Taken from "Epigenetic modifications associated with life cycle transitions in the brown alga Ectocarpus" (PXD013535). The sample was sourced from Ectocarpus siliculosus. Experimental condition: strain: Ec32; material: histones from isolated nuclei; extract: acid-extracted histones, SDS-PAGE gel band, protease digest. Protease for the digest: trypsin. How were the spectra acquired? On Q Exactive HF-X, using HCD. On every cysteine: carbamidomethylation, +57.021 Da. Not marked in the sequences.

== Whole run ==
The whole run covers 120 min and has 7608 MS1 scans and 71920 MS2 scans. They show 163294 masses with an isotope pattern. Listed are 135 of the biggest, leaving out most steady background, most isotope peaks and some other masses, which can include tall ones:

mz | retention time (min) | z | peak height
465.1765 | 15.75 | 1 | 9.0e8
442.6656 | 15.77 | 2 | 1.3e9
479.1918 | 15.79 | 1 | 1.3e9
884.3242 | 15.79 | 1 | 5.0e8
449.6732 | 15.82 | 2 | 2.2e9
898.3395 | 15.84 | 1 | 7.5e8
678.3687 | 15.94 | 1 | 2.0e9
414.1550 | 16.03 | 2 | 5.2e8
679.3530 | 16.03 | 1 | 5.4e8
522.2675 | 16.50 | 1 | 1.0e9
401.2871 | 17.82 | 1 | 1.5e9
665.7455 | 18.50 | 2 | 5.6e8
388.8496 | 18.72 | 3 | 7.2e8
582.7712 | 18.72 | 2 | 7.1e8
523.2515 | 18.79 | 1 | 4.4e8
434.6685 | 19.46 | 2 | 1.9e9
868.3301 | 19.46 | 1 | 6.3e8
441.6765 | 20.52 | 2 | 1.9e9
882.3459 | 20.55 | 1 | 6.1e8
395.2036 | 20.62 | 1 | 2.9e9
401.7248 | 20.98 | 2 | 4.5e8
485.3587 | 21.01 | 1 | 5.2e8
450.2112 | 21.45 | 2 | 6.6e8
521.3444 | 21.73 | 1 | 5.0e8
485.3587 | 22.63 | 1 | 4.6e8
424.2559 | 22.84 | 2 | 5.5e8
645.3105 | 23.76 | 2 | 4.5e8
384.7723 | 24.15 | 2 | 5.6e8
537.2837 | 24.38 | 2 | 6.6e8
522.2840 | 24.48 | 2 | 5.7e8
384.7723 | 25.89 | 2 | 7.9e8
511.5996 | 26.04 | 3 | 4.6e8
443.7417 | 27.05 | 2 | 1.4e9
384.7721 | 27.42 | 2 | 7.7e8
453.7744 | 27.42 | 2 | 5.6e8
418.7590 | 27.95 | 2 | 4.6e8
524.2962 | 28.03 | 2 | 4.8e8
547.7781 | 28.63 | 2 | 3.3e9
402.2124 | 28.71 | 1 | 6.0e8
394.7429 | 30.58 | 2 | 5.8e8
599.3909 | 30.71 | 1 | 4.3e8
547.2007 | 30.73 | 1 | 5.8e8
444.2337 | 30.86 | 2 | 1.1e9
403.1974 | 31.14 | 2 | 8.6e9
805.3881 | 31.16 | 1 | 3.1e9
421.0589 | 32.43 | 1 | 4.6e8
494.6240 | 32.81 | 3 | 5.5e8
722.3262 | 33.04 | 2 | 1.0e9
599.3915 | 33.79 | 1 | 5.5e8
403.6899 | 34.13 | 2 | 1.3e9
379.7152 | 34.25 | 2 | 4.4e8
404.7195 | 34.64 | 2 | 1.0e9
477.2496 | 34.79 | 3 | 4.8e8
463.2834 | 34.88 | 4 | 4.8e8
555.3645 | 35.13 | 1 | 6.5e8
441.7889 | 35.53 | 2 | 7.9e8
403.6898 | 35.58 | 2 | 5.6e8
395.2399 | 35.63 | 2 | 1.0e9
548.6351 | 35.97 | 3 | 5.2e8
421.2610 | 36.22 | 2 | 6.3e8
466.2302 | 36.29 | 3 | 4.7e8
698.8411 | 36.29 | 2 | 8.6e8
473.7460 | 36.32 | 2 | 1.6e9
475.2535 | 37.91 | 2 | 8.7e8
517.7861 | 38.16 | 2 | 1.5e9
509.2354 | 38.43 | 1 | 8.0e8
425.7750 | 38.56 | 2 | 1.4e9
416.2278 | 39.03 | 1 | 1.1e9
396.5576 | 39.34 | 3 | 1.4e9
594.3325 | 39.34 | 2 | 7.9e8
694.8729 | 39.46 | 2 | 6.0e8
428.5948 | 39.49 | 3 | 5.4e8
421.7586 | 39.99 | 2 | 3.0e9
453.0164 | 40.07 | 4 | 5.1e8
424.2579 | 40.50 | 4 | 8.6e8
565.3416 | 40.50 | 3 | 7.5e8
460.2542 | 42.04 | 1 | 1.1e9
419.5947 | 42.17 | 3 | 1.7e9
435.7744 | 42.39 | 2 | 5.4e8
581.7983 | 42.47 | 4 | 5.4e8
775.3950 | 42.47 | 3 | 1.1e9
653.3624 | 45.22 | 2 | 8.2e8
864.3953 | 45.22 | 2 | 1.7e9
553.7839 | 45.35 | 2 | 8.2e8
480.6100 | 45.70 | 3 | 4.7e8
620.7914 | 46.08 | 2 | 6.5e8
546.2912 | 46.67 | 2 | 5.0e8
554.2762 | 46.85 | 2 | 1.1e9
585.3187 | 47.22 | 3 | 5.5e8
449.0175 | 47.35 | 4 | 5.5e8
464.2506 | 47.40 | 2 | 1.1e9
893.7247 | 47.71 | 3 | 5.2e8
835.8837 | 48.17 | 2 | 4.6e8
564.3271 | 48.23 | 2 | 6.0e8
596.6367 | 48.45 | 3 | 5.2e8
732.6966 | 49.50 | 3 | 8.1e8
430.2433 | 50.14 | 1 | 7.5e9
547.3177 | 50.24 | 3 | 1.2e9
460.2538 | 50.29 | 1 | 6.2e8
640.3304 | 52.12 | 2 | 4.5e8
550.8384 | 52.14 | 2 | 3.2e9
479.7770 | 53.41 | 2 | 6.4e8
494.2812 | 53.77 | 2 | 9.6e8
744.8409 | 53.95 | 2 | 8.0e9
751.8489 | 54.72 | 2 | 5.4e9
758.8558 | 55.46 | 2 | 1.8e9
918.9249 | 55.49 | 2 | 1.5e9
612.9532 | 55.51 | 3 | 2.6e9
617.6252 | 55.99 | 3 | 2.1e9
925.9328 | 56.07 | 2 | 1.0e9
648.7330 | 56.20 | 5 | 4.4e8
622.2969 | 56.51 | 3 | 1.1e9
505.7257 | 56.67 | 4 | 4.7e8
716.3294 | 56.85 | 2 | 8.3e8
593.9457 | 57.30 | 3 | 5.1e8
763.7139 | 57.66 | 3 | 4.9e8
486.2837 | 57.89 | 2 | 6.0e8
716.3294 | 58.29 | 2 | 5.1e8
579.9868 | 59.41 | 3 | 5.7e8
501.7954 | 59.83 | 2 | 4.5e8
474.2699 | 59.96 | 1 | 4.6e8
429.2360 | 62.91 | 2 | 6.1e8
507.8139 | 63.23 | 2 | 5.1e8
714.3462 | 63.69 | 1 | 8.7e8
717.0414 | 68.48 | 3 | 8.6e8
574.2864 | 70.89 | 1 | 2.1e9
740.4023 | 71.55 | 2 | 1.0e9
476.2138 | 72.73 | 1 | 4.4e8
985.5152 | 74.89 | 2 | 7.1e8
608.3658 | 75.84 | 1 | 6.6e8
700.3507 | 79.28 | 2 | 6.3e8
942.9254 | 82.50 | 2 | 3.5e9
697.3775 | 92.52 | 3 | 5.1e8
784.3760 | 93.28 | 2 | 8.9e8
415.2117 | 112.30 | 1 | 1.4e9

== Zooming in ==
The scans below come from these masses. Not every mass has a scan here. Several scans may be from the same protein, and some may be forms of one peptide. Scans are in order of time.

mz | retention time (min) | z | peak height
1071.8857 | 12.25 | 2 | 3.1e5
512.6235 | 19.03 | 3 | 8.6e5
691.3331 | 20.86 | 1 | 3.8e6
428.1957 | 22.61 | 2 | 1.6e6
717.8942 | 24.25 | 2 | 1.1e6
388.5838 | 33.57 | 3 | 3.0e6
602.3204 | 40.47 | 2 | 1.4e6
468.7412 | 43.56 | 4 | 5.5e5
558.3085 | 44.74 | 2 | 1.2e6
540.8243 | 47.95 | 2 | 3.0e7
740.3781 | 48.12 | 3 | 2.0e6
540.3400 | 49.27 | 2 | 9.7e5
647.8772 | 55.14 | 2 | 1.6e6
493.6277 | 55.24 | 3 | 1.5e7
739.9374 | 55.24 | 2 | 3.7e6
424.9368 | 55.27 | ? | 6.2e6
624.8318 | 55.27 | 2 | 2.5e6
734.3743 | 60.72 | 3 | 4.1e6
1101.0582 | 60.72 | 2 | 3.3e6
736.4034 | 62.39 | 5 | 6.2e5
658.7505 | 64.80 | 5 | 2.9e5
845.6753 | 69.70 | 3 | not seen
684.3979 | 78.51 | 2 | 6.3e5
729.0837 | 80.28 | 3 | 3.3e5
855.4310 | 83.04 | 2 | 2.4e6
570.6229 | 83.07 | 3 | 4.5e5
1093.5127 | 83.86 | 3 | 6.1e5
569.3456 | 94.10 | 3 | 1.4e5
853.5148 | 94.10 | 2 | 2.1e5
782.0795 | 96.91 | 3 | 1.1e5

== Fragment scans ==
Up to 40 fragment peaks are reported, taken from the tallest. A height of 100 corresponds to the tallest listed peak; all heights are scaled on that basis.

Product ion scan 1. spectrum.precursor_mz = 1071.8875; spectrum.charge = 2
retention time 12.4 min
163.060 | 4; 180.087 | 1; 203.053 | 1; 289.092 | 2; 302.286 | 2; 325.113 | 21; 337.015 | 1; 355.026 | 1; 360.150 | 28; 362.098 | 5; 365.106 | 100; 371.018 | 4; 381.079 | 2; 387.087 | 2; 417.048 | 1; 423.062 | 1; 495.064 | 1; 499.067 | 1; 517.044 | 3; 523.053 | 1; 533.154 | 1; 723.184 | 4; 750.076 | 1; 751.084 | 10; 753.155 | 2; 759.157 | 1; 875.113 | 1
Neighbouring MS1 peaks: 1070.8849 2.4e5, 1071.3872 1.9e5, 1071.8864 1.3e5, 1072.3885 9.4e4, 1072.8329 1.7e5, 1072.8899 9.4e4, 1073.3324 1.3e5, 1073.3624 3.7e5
Candidate sequences: no reliable match

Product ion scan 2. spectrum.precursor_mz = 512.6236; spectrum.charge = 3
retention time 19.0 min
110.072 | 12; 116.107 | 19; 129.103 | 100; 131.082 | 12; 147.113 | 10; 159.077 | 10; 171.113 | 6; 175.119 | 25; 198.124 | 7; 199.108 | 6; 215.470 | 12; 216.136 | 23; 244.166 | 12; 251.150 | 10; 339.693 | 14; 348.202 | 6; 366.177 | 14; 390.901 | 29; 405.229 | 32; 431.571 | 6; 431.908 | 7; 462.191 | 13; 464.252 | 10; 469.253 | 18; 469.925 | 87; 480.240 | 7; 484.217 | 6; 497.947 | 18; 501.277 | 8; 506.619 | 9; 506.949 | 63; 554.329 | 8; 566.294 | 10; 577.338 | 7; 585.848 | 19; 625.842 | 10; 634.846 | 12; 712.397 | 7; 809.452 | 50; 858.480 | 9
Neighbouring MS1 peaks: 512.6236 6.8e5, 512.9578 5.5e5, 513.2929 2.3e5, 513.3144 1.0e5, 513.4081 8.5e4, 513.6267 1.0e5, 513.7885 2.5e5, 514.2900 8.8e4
Candidate sequences:
  LHDRRPYTPRPK [more likely than not]
Ion assignments:
ion	m/z
immonium H	110.072
y1-H2O	129.103
y1	147.113
y2	244.166
b2	251.150
b5++	339.693
b3	366.177
y9+++	390.901
precursor-H2O+++	506.619
precursor-NH3+++	506.949
y9-NH3++	577.338
y9++	585.848
y10-NH3++	634.846
y7	858.480

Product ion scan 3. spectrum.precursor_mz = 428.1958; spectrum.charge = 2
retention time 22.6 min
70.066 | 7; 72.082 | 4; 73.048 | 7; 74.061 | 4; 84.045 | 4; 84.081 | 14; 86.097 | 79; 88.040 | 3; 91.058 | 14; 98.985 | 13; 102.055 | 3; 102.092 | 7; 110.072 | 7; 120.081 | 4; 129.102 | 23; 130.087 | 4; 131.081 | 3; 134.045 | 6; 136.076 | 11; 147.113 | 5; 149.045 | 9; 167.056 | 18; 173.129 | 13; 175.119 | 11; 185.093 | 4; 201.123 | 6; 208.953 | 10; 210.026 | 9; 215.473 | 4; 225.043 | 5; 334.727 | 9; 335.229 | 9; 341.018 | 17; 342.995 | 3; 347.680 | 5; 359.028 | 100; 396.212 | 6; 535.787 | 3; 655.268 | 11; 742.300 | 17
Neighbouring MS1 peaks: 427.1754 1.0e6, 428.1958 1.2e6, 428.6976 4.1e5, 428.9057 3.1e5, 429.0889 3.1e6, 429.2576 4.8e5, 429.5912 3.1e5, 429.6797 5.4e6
Candidate sequences:
  LSSRDYD [less likely]
Ion assignments:
ion	m/z
immonium L/I	86.097
immonium D	88.040
y1	134.045
immonium Y	136.076
a2	173.129
b2	201.123
y5	655.268
y6	742.300

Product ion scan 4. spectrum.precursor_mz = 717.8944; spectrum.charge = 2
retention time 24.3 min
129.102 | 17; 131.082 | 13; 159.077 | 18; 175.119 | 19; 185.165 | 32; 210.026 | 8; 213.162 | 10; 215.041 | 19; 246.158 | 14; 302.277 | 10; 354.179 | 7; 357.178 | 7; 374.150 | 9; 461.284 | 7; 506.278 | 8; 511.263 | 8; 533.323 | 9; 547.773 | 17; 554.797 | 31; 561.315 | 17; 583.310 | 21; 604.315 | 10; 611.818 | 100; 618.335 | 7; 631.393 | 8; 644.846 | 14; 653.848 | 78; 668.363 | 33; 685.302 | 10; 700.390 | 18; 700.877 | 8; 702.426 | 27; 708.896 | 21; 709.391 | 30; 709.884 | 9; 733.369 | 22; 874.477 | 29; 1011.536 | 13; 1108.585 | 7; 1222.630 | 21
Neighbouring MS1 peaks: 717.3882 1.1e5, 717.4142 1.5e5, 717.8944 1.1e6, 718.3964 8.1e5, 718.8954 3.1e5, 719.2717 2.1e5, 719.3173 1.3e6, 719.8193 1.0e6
Candidate sequences:
  LVNGYAIRSNTAR [more likely than not]
Ion assignments:
ion	m/z
y1	175.119
a2	185.165
b2	213.162
y2	246.158
y10++	554.797
y11++	611.818
precursor-H2O++	708.896
y10	1108.585
y11	1222.630

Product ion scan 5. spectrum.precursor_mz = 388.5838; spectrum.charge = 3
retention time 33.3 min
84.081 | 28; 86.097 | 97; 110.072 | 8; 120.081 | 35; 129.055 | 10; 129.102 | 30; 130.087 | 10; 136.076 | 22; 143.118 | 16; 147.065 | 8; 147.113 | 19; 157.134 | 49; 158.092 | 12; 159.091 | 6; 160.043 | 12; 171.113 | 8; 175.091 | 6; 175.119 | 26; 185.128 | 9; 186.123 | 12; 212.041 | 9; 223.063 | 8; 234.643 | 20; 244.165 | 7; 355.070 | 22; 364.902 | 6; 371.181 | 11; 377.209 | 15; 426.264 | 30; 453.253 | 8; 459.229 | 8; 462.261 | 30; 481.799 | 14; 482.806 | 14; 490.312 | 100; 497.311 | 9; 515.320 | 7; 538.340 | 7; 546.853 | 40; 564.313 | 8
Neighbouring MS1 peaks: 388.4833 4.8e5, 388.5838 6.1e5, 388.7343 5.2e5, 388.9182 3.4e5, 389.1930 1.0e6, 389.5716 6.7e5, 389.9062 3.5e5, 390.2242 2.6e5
Candidate sequences:
  ALGVRLPRPGK [highly likely]
Ion assignments:
ion	m/z
immonium K-NH3	84.081
immonium L/I	86.097
y1-H2O	129.102
y1-NH3	130.087
internal LG-CO	143.118
y1	147.113
a2	157.134
internal LG	171.113
b2	185.128
y2-H2O	186.123
y10+++	364.902
y9-NH3++	481.799
y9++	490.312
y10-NH3++	538.340
y10++	546.853

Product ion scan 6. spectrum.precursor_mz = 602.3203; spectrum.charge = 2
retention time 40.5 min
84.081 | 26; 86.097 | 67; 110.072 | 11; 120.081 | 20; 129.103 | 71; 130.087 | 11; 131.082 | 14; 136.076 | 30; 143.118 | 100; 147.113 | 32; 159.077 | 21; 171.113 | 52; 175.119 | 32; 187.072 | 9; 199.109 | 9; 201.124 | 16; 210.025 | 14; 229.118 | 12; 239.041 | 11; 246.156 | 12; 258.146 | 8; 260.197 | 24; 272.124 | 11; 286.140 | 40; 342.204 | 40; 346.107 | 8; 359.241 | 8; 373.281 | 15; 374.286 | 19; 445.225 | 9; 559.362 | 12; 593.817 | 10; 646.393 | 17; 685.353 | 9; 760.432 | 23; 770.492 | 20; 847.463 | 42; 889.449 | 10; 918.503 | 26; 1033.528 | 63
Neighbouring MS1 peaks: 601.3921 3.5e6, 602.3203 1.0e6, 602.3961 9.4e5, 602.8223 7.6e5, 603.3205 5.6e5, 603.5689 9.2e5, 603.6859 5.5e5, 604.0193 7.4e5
Candidate sequences:
  AVDASNSSLLAR [almost certain]
Ion assignments:
ion	m/z
immonium L/I	86.097
internal AS-CO	131.082
a2	143.118
internal AS	159.077
b2	171.113
y1	175.119
internal DA	187.072
internal SL	201.124
y2	246.156
a3	258.146
b3	286.140
y3	359.241
y5	559.362
y6	646.393
y7	760.432
y8	847.463
y9	918.503
y10	1033.528

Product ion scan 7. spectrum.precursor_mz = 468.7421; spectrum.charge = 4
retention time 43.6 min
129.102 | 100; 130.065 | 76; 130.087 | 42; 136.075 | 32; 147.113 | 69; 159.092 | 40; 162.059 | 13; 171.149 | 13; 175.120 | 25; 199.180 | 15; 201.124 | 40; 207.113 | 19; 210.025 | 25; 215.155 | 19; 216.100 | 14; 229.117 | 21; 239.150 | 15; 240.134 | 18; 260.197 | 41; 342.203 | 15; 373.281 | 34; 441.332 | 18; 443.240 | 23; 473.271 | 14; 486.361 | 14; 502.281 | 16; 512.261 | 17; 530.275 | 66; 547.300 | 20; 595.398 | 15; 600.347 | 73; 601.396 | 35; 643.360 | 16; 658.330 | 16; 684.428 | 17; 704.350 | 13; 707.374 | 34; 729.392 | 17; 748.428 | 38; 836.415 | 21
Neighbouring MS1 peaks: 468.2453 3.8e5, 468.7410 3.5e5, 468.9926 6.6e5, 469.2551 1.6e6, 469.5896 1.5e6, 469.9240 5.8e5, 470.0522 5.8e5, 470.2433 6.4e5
Candidate sequences:
  LREMINEAWEPAKER [highly likely]
Ion assignments:
ion	m/z
immonium W	159.092
y1	175.120
a4	502.281
b4-H2O	512.261
b4	530.275
y5	600.347
b5	643.360
y6	729.392
Further peaks fit a co-eluting peptide: KQWSQM(ox)DIIIK (3+, m/z 469.26): y1 147.113, y2 260.197, y3 373.281, b3 443.240, y5 601.396, b5 658.330, y6 748.428

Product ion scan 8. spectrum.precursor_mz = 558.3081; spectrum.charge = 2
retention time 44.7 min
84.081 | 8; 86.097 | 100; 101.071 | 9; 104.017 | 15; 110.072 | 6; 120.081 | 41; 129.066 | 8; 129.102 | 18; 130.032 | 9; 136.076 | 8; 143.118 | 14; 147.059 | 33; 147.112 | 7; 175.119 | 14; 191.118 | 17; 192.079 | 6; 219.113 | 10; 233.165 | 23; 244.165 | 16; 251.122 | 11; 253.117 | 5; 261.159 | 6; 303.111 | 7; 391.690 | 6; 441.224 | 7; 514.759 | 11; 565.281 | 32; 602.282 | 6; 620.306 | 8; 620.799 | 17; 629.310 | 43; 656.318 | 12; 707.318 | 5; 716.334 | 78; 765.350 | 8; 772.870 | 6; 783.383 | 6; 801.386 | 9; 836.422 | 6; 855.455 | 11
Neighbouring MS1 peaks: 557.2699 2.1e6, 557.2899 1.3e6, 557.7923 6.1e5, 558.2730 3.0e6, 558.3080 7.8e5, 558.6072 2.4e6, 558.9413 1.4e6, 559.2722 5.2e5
Candidate sequences:
  LFSQEAPVPK [highly likely]
Ion assignments:
ion	m/z
immonium K-NH3	84.081
immonium L/I	86.097
immonium Q	101.071
immonium F	120.081
y1-H2O	129.102
y1	147.112
a2	233.165
y2	244.165
b2	261.159
y8	855.455

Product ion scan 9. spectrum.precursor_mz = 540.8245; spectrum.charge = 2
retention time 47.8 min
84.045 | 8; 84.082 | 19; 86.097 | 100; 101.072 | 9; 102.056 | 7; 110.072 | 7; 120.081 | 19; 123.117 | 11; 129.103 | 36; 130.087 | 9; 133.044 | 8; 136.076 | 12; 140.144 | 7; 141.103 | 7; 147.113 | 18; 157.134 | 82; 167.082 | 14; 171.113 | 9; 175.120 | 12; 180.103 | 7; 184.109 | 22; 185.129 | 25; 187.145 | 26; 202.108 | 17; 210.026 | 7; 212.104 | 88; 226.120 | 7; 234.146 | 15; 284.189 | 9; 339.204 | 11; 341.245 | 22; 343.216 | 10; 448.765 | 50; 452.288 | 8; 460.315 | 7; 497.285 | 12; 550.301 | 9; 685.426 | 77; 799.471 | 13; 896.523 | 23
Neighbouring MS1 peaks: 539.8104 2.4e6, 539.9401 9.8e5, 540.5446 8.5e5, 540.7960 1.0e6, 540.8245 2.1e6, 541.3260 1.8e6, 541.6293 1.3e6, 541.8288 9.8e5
Candidate sequences:
  AIPNPQLISK [almost certain]
Ion assignments:
ion	m/z
immonium Q-NH3	84.045
immonium K-NH3	84.082
immonium L/I	86.097
immonium Q	101.072
y1-H2O	129.103
y1-NH3	130.087
y1	147.113
a2	157.134
internal PN-CO	184.109
b2	185.129
internal PN	212.104
internal PQ	226.120
y2	234.146
internal PQL	339.204
y6++	343.216
y8++	448.765
internal PQLI	452.288
y4	460.315
internal PNPQL	550.301
y6	685.426
y7	799.471
y8	896.523

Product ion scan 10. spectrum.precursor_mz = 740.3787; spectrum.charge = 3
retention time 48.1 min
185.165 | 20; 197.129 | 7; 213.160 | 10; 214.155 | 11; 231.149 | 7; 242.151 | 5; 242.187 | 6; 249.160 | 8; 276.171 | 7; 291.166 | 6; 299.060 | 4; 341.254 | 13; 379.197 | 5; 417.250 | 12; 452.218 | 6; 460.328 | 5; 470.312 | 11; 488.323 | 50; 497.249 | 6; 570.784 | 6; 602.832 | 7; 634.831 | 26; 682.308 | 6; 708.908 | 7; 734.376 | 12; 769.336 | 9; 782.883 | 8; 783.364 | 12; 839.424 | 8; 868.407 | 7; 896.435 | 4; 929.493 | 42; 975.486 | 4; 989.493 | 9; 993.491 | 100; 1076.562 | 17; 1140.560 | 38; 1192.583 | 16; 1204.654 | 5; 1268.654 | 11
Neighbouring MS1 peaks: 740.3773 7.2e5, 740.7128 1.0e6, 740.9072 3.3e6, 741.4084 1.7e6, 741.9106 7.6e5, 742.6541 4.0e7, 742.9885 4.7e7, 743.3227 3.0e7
Candidate sequences:
  QLATQIN(deam)EKPQVVGEYESGK [highly likely]
Ion assignments:
ion	m/z
a2	214.155
b2	242.151
y3	291.166
precursor-H2O+++	734.376
y7	769.336
y14++	782.883
y15++	839.424
y8	868.407
y18++	989.493
y11	1192.583

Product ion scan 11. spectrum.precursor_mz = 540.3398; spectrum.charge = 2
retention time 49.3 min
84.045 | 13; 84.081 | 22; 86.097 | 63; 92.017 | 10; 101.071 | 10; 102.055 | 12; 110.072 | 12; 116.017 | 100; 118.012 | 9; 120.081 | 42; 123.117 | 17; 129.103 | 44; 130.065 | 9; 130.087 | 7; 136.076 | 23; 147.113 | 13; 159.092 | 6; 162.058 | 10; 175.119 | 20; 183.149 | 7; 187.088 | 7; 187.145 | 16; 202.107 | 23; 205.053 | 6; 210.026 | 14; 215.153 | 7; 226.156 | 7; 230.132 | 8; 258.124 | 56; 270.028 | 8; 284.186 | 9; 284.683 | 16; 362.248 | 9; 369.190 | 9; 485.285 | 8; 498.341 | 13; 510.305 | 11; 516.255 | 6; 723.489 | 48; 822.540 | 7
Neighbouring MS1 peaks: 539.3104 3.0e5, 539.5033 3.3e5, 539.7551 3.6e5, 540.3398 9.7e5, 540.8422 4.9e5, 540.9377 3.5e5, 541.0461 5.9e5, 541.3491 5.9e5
Candidate sequences:
  AWVPKPLLR [about even]
Ion assignments:
ion	m/z
immonium K-NH3	84.081
immonium L/I	86.097
immonium W	159.092
y1	175.119
a2	230.132
b2	258.124
y6++	362.248
y4	498.341
y6	723.489

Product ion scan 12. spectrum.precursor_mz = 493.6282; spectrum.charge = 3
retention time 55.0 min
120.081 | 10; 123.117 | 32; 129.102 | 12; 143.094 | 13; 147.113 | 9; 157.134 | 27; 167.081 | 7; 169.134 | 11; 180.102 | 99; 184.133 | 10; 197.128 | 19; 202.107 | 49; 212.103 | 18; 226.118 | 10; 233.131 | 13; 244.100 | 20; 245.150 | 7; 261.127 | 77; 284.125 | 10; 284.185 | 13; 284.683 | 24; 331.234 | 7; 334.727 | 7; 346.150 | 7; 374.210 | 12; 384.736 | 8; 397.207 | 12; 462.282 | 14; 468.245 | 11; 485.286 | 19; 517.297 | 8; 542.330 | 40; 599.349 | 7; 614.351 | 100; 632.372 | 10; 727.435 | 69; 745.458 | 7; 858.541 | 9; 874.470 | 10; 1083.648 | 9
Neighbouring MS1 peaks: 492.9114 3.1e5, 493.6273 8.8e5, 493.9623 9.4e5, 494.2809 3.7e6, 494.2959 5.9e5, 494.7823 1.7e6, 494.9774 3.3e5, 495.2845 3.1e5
Relative to scan 9, this peptide measures about 398.23 Da heavier. Moved by the same mass, divided by the ion's charge: that scan's y2 to 632.372 (y5 here), y4 to 858.541 (y7 here), y6 to 1083.648 (y9 here), y6++ to 542.330 (y9++ here).
Candidate sequences:
  AIPNPQLISKLER [highly likely]
Ion assignments:
ion	m/z
a2	157.134
y8-NH3++	485.286
y9++	542.330
y10++	599.349
y5	632.372
y6	745.458
y7	858.541
y9	1083.648
Further peaks fit a co-eluting peptide: LM(ox)LPGELAK (2+, m/z 494.28): y1 147.113, b2 261.127, y3 331.234, b3 374.210, y5 517.297, y6 614.351, y7 727.435, y8 874.470

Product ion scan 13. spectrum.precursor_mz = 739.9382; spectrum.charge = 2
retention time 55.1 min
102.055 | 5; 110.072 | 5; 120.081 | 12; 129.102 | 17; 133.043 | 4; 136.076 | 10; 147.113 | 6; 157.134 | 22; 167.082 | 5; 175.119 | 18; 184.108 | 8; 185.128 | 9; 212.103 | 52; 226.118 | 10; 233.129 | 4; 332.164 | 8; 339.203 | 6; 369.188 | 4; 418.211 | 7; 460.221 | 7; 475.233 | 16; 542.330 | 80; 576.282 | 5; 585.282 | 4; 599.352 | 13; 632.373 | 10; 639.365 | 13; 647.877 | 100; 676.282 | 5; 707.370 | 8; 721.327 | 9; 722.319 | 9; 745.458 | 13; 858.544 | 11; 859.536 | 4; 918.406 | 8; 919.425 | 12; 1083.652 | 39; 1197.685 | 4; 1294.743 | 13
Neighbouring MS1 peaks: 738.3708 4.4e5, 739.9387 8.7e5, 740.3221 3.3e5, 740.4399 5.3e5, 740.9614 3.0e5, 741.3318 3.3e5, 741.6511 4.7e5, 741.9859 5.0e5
Same neutral mass as scan 12, at another charge and at about the same time. Recurring here: that scan's y5, y6, y7, y9, y9++ and y10++.
Candidate sequences:
  AIPNPQLISKLER [almost certain]
Ion assignments:
ion	m/z
immonium E	102.055
a2	157.134
y1	175.119
internal PN-CO	184.108
b2	185.128
internal PN	212.103
internal PQ	226.118
internal PQL	339.203
y9++	542.330
y10++	599.352
y5	632.373
y11-NH3++	639.365
y11++	647.877
y6	745.458
y7	858.544
y9	1083.652
y10	1197.685
y11	1294.743

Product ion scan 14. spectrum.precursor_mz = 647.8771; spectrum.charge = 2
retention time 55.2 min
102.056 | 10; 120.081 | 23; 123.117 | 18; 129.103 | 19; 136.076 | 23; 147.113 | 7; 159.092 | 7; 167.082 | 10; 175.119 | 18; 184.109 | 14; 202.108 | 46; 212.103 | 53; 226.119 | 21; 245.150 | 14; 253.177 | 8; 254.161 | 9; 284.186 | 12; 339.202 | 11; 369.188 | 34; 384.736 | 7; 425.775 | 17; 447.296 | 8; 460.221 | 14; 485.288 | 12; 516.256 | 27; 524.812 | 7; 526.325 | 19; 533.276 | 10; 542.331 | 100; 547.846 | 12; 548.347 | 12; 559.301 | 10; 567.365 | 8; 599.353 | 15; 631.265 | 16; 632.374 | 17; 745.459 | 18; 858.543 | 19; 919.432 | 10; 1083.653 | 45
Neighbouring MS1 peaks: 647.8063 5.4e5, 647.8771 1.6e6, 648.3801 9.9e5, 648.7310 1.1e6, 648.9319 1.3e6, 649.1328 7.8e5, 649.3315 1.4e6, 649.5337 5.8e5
Compared with scan 13, the neutral mass is about 184.12 Da lighter. Recurring here: scan 13's y1, y5, y6, y7, y9, y9++ and y10++.
Candidate sequences:
  PNPQLISKLER [almost certain]
Ion assignments:
ion	m/z
immonium E	102.056
y1	175.119
a2	184.109
b2	212.103
internal PQ	226.119
internal PQL	339.202
y8-NH3++	485.288
b5-NH3	533.276
y9++	542.331
y10++	599.353
y5	632.374
y6	745.459
y7	858.543
y9	1083.653

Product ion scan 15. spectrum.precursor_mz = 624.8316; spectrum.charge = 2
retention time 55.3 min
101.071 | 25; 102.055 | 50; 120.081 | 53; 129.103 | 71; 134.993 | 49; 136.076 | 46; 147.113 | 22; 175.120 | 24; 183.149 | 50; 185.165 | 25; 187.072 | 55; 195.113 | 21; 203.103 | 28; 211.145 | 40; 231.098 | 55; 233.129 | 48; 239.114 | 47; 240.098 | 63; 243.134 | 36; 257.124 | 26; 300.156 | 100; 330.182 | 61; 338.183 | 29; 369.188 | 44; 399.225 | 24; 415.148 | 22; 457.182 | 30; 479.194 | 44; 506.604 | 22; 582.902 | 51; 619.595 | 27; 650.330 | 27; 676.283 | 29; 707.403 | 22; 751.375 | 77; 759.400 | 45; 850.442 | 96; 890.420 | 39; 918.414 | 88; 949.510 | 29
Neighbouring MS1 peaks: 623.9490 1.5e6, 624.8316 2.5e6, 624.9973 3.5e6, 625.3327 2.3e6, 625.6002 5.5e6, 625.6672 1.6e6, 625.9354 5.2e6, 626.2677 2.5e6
Candidate sequences:
  GELVVTAQEFR [almost certain]
Ion assignments:
ion	m/z
immonium Q	101.071
immonium E	102.055
immonium F	120.081
y1	175.120
b2	187.072
b3	300.156
b4	399.225
y5	650.330
y6	751.375
y7	850.442
y8	949.510

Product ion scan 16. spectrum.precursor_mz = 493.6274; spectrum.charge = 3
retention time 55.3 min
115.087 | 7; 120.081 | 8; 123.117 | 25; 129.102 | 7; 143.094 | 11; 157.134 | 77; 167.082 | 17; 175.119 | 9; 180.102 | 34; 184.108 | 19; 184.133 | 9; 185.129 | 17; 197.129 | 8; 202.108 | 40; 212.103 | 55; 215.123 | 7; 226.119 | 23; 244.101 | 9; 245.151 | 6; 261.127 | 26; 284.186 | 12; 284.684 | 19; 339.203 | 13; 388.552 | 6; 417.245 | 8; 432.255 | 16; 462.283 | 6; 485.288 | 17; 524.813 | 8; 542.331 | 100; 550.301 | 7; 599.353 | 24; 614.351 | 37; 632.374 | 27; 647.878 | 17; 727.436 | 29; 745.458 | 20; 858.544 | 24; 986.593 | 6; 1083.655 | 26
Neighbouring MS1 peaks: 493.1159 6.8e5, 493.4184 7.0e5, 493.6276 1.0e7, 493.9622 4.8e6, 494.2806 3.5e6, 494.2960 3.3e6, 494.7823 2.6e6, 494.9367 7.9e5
Same neutral mass as scan 13, at another charge and at about the same time. The peaks in common include that scan's y1, y5, y6, y7, y9, y9++, y10++ and y11++.
Candidate sequences:
  AIPNPQLISKLER [almost certain]
Ion assignments:
ion	m/z
a2	157.134
y1	175.119
internal PN-CO	184.108
b2	185.129
internal PN	212.103
internal PQ	226.119
internal PQL	339.203
y3	417.245
y11+++	432.255
y8-NH3++	485.288
y9++	542.331
internal PNPQL	550.301
y10++	599.353
y5	632.374
y11++	647.878
y6	745.458
y7	858.544
y8	986.593
y9	1083.655

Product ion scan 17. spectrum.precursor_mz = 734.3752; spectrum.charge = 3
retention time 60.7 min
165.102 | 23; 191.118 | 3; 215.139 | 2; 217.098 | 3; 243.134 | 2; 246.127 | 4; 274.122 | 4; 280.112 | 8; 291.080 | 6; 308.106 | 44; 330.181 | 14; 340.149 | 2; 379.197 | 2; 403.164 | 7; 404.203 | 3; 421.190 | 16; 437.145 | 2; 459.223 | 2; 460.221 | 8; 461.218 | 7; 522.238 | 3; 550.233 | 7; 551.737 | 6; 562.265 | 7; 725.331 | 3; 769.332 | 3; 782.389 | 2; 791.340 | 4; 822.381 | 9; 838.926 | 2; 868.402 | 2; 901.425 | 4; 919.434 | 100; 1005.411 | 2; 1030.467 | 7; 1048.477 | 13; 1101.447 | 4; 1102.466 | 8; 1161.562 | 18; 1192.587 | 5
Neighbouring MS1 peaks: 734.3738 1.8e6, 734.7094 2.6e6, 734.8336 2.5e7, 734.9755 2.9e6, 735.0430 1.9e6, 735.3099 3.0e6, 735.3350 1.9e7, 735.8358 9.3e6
Compared with scan 10, the neutral mass is about 18.01 Da lighter. Shared peaks include that scan's y7, y8 and y11.
Candidate sequences:
  (pyro)-QLATQINEKPQVVGEYESGK [highly likely]
Ion assignments:
ion	m/z
b4-H2O	379.197
y7	769.332
y14++	782.389
y15++	838.926
y8	868.402
y11	1192.587

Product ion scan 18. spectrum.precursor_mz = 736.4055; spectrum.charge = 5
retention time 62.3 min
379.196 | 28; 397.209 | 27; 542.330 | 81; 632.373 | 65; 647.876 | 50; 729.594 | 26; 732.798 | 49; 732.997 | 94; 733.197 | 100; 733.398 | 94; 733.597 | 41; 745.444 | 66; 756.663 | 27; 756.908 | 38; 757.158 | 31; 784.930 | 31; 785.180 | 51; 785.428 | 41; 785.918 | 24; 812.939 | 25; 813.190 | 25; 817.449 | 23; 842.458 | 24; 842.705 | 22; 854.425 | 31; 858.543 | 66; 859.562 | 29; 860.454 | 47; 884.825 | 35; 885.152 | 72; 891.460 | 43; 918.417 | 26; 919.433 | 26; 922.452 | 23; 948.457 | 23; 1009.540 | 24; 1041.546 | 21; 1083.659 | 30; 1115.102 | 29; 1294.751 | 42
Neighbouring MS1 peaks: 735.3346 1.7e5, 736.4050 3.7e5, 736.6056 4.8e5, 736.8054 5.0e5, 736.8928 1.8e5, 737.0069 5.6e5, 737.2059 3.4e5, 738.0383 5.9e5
Against scan 12, this peptide measures about 2199.13 Da heavier. Shared peaks include scan 12's y5, y7, y9 and y9++.
Candidate sequences:
  QLATQINEKPQVVGEYESGKAIPNPQLISKLER [about even]
Ion assignments:
ion	m/z
b4-NH3	397.209
y9++	542.330
y5	632.373
y11++	647.876
precursor-H2O^5	732.798
precursor-NH3^5	732.997
precursor-NH3^5 13C	733.197
precursor-NH3^5 13C2	733.398
precursor-NH3^5 13C3	733.597
y7	858.543
y24+++	884.825
y24+++ 13C	885.152
b16-NH3++	891.460
b9-NH3	1009.540
y9	1083.659
y20++	1115.102
y11	1294.751

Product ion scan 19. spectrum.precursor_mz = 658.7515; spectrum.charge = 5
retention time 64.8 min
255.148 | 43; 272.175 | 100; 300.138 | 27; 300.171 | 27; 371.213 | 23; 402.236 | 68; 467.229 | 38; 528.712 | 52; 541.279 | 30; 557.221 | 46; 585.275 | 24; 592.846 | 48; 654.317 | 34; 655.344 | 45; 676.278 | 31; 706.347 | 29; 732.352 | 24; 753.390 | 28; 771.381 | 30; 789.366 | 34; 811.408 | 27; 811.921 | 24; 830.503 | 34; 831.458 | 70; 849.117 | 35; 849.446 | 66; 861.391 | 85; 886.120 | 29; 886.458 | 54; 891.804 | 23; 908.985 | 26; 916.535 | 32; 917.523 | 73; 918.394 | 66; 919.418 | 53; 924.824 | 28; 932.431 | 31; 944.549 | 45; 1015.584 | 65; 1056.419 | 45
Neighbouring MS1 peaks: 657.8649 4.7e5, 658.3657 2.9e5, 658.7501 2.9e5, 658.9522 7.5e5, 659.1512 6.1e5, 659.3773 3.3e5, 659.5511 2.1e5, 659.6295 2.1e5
Candidate sequences:
  WLAFVQGDDSVKKPGPIQNETLLVHDPASK [highly likely]
Ion assignments:
ion	m/z
a2	272.175
b2	300.171
b3	371.213
y4	402.236
y6	654.317
precursor-NH3^5	655.344
y7	753.390
y15++	831.458
y24+++	849.117
y8-NH3	849.446
y25+++	891.804
y26+++	924.824

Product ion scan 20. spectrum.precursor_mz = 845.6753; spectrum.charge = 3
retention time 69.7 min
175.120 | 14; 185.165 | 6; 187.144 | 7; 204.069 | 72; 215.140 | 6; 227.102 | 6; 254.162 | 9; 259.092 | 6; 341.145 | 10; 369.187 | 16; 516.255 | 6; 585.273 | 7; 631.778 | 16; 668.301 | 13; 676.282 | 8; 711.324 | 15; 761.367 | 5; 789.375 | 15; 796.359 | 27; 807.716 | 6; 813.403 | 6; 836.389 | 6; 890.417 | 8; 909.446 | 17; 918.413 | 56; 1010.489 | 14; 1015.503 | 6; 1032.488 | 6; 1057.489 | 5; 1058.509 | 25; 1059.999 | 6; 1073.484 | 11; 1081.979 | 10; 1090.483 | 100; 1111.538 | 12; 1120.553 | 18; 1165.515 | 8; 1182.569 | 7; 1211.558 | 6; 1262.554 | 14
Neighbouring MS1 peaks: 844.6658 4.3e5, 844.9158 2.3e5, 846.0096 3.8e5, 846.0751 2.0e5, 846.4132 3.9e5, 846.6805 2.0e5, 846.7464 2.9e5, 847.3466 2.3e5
Candidate sequences: not identified
Some peaks fit a peptide that may have been co-isolated: LTFTEKDGIDYAATTIQSNYER (3+, m/z 846.08): y1 175.120, b2 215.140, y5 668.301, y6 796.359, y7 909.446, y8 1010.489, y9 1111.538, b10 1120.553, y10 1182.569

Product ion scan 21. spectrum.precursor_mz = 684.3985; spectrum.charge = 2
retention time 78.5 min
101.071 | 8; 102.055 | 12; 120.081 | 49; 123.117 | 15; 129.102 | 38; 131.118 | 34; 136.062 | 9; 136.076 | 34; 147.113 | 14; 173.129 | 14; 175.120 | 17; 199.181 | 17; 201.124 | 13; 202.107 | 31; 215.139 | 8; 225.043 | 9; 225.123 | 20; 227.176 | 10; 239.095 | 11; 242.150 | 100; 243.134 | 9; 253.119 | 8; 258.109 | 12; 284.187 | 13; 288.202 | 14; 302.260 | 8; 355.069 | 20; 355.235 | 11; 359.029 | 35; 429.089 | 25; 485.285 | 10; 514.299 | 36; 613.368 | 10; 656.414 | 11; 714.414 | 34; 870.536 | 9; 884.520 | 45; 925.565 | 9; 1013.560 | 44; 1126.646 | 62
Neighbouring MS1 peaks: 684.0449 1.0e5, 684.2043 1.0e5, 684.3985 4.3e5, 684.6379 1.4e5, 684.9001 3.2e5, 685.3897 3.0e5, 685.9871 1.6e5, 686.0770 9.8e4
Candidate sequences:
  LQLEGLTVPELR [almost certain]
Ion assignments:
ion	m/z
immonium Q	101.071
immonium E	102.055
internal TV-CO	173.129
y1	175.120
internal TV	201.124
internal LT	215.139
b2-NH3	225.123
b2	242.150
internal LE	243.134
y2	288.202
b3	355.235
y4	514.299
y5	613.368
y6	714.414
y8	884.520
y9	1013.560
y10	1126.646

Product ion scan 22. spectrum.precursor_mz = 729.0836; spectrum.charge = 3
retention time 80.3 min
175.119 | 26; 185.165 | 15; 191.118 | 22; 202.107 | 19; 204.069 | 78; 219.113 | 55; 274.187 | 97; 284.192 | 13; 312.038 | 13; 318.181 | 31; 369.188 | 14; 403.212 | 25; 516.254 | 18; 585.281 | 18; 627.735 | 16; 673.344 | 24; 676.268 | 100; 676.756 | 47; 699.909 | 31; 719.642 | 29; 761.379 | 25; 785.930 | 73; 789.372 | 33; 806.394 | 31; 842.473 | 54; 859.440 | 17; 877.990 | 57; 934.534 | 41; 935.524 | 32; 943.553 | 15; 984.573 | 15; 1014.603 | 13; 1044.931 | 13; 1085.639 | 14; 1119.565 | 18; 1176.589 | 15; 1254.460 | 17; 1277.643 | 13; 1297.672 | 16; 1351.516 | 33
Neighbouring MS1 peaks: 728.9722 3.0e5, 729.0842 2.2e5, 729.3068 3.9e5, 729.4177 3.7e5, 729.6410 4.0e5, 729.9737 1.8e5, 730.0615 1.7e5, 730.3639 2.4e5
Candidate sequences:
  FAVLALGDGVTVVRPLTSDVR [highly likely]
Ion assignments:
ion	m/z
y1	175.119
a2	191.118
b2	219.113
y2	274.187
b3	318.181
b14++	699.909
y15++	785.930
y16++	842.473
y17++	877.990
y18++	934.534

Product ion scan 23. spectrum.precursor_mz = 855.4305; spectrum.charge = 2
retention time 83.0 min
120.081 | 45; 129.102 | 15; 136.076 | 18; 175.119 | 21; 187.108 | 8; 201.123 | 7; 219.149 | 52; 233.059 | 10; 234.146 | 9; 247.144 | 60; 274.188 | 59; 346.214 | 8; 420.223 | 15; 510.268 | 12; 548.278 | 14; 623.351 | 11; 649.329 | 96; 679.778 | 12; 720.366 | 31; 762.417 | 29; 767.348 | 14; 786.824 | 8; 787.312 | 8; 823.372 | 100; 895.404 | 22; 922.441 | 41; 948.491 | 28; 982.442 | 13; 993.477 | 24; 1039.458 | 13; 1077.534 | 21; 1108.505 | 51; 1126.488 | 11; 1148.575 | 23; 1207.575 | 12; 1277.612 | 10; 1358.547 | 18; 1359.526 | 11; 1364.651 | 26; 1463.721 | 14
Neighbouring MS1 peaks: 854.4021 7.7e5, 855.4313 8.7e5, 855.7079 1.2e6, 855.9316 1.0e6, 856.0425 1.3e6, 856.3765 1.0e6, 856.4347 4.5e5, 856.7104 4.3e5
Candidate sequences:
  FVVSEAEWLPYDVR [almost certain]
Ion assignments:
ion	m/z
immonium F	120.081
immonium Y	136.076
y1	175.119
internal VS	187.108
a2	219.149
b2	247.144
y2	274.188
b3	346.214
y5	649.329
y6	762.417
y7	948.491
y8	1077.534
y9	1148.575
y10	1277.612
y11	1364.651
y12	1463.721

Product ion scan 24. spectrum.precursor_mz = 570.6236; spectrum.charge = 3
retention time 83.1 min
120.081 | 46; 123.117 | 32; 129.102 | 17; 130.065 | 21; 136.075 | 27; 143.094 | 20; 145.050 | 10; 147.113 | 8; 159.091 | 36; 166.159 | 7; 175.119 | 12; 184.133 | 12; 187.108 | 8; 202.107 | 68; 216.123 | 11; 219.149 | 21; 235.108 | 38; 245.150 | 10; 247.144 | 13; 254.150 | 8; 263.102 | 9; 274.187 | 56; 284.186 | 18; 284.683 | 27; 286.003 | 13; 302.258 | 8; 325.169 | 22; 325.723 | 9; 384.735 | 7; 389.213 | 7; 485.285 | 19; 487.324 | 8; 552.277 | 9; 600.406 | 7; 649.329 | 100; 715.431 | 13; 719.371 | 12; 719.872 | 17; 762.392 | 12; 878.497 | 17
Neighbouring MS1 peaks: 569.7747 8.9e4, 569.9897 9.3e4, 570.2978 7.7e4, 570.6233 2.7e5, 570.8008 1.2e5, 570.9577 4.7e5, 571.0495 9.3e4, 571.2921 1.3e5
Same neutral mass as scan 23, at another charge and at about the same time. The peaks in common include that scan's b2, y1, y2 and y5.
Candidate sequences:
  FVVSEAEWLPYDVR [highly likely]
Ion assignments:
ion	m/z
immonium F	120.081
immonium Y	136.075
immonium W	159.091
y1	175.119
internal VS	187.108
a2	219.149
b2	247.144
y2	274.187
y5++	325.169
y3	389.213
y4	552.277
y5	649.329

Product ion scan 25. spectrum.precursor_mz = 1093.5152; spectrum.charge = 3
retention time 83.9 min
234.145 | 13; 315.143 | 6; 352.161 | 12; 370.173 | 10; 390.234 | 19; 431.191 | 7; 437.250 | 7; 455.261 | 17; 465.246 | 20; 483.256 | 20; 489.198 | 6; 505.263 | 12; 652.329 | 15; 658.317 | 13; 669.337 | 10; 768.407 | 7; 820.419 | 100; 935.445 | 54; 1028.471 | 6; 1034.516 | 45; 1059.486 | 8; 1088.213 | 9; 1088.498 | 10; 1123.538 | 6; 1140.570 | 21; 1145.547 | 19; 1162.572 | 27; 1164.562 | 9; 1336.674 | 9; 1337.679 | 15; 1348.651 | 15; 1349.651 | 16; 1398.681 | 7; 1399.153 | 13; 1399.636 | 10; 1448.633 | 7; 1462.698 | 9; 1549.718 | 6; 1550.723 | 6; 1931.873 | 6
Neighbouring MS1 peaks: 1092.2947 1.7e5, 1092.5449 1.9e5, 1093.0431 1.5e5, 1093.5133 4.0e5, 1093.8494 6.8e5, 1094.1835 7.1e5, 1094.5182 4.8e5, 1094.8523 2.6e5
Candidate sequences:
  GSGPAIWVDKEPFEDTSNWQVDPAFDGVSK [almost certain]
Ion assignments:
ion	m/z
y2	234.145
internal WQ	315.143
b5-H2O	352.161
b5	370.173
y4	390.234
internal DPAF	431.191
a6	455.261
b6-H2O	465.246
b6	483.256
internal PFED	489.198
y5	505.263
y6	652.329
b7	669.337
b8	768.407
y8	820.419
y9	935.445
y10	1034.516
b11-NH3	1123.538
b11	1140.570
y11-NH3	1145.547
y11	1162.572
y12	1348.651
y12 13C	1349.651
y13	1462.698
y14	1549.718
y14 13C	1550.723

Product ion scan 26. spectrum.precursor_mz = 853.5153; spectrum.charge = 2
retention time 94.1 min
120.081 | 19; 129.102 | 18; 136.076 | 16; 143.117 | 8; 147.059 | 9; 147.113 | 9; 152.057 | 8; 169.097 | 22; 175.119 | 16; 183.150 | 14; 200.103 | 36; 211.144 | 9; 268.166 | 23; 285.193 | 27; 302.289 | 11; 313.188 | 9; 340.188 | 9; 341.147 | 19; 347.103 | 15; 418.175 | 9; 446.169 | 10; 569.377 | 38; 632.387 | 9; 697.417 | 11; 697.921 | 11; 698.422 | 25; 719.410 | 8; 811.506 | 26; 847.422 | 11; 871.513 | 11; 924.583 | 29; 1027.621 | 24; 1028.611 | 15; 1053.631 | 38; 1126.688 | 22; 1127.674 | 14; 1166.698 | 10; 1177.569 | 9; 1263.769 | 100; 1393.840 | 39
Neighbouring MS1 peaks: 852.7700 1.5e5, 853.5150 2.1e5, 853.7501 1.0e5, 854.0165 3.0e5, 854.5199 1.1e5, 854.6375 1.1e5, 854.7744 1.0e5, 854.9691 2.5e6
Candidate sequences:
  AAGLPAVVGVVQGLDVLK [highly likely]
Ion assignments:
ion	m/z
y1-H2O	129.102
y1	147.113
b3	200.103
internal GLP	268.166
a4	285.193
b4	313.188
y5-H2O	569.377
y14++	697.417
y14++ 13C	697.921
y8	871.513
y10	1027.621
y11	1126.688
y14	1393.840

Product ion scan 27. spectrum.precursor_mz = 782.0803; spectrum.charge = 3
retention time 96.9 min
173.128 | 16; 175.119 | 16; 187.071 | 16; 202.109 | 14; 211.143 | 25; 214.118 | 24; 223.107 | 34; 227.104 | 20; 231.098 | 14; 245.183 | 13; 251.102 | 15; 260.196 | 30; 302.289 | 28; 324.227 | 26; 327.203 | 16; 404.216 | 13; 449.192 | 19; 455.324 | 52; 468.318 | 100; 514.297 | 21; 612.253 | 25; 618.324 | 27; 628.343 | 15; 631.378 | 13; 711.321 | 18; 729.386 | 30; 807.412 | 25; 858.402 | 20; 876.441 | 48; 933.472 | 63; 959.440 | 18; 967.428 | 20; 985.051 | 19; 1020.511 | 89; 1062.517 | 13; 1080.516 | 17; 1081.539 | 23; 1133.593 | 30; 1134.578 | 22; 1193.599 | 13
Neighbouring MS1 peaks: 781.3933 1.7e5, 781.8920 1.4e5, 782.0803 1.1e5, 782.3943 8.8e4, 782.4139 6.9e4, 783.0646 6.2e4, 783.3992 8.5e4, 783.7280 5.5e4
Candidate sequences: none found

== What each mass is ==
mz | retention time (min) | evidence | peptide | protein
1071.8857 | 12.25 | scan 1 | no label | -
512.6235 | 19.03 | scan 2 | LHDRRPYTPRPK (uncertain) | Prokaryotic-type class I peptide chain release factors domain-containing protein (D8LC14), if the peptide is right
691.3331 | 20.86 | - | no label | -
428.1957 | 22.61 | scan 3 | LSSRDYD (only a guess) | Prokaryotic-type class I peptide chain release factors domain-containing protein (D8LC14), if the peptide is right
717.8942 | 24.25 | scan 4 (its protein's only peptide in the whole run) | LVNGYAIRSNTAR (uncertain) | Protein binding / ubiquitin-protein ligase/ zinc ion binding (D8LG18), if the peptide is right (rests on one peptide)
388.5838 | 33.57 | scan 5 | ALGVRLPRPGK | Flagellar associated protein, transcriptional coactivator-like protein (D8LR14)
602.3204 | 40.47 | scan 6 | AVDASNSSLLAR | Bms1-type G domain-containing protein (D7G469)
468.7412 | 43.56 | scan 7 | LREMINEAWEPAKER | Prokaryotic-type class I peptide chain release factors domain-containing protein (D8LC14)
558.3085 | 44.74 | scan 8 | LFSQEAPVPK | DNA-(apurinic or apyrimidinic site) endonuclease (D8LJA4)
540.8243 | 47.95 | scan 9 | AIPNPQLISK | Flagellar associated protein, transcriptional coactivator-like protein (D8LR14)
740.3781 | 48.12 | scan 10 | QLATQIN(deam)EKPQVVGEYESGK | Flagellar associated protein, transcriptional coactivator-like protein (D8LR14)
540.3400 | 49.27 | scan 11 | AWVPKPLLR (uncertain) | DUSP domain-containing protein (D7FI23), if the peptide is right
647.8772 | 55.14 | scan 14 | PNPQLISKLER | Flagellar associated protein, transcriptional coactivator-like protein (D8LR14)
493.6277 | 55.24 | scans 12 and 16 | AIPNPQLISKLER | Flagellar associated protein, transcriptional coactivator-like protein (D8LR14)
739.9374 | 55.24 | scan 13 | AIPNPQLISKLER | Flagellar associated protein, transcriptional coactivator-like protein (D8LR14)
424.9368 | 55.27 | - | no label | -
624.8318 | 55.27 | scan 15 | GELVVTAQEFR | Prokaryotic-type class I peptide chain release factors domain-containing protein (D8LC14)
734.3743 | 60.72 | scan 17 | (pyro)-QLATQINEKPQVVGEYESGK | Flagellar associated protein, transcriptional coactivator-like protein (D8LR14)
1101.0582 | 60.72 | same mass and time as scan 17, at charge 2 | (pyro)-QLATQINEKPQVVGEYESGK | Flagellar associated protein, transcriptional coactivator-like protein (D8LR14)
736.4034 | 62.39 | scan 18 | QLATQINEKPQVVGEYESGKAIPNPQLISKLER (uncertain) | Flagellar associated protein, transcriptional coactivator-like protein (D8LR14), if the peptide is right
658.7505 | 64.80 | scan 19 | WLAFVQGDDSVKKPGPIQNETLLVHDPASK | DUSP domain-containing protein (D7FI23)
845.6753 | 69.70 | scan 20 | no label | -
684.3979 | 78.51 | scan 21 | LQLEGLTVPELR | DNA-(apurinic or apyrimidinic site) endonuclease (D8LJA4)
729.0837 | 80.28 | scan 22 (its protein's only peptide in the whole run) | FAVLALGDGVTVVRPLTSDVR | BRISC and BRCA1-A complex member 1 (D7G9C7) (rests on one peptide)
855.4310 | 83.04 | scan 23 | FVVSEAEWLPYDVR | Prokaryotic-type class I peptide chain release factors domain-containing protein (D8LC14)
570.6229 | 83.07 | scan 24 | FVVSEAEWLPYDVR | Prokaryotic-type class I peptide chain release factors domain-containing protein (D8LC14)
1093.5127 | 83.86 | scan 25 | GSGPAIWVDKEPFEDTSNWQVDPAFDGVSK | DUSP domain-containing protein (D7FI23)
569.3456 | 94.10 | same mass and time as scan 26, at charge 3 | AAGLPAVVGVVQGLDVLK | Bms1-type G domain-containing protein (D7G469)
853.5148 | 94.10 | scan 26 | AAGLPAVVGVVQGLDVLK | Bms1-type G domain-containing protein (D7G469)
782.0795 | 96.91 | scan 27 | no label | -

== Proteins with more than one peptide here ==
- Scans 5, 9, 10, 12, 13, 14, 16 and 17: 5 peptides of Flagellar associated protein, transcriptional coactivator-like protein (Esi_0061_0121, D8LR14). These scans cover residues 92-135 of its 139 residues. Scan 18 may belong here too.
- Scans 6 and 26: 2 peptides of Bms1-type G domain-containing protein (Esi_0055_0027, D7G469). These scans cover residues 187-204 and 229-240 of its 840 residues.
- Scans 7, 15, 23 and 24: 3 peptides of Prokaryotic-type class I peptide chain release factors domain-containing protein (Esi_0010_0112, D8LC14). These scans cover residues 148-161, 176-186 and 199-213 of its 250 residues. Scans 2 and 3 may belong here too.
- Scans 8 and 21: 2 peptides of DNA-(apurinic or apyrimidinic site) endonuclease (Esi_0024_0164, D8LJA4). These scans cover residues 50-61 and 82-91 of its 479 residues.
- Scans 19 and 25: 2 peptides of DUSP domain-containing protein (Esi_0117_0008, D7FI23). These scans cover residues 60-89 and 125-154 of its 292 residues. Scan 11 may belong here too.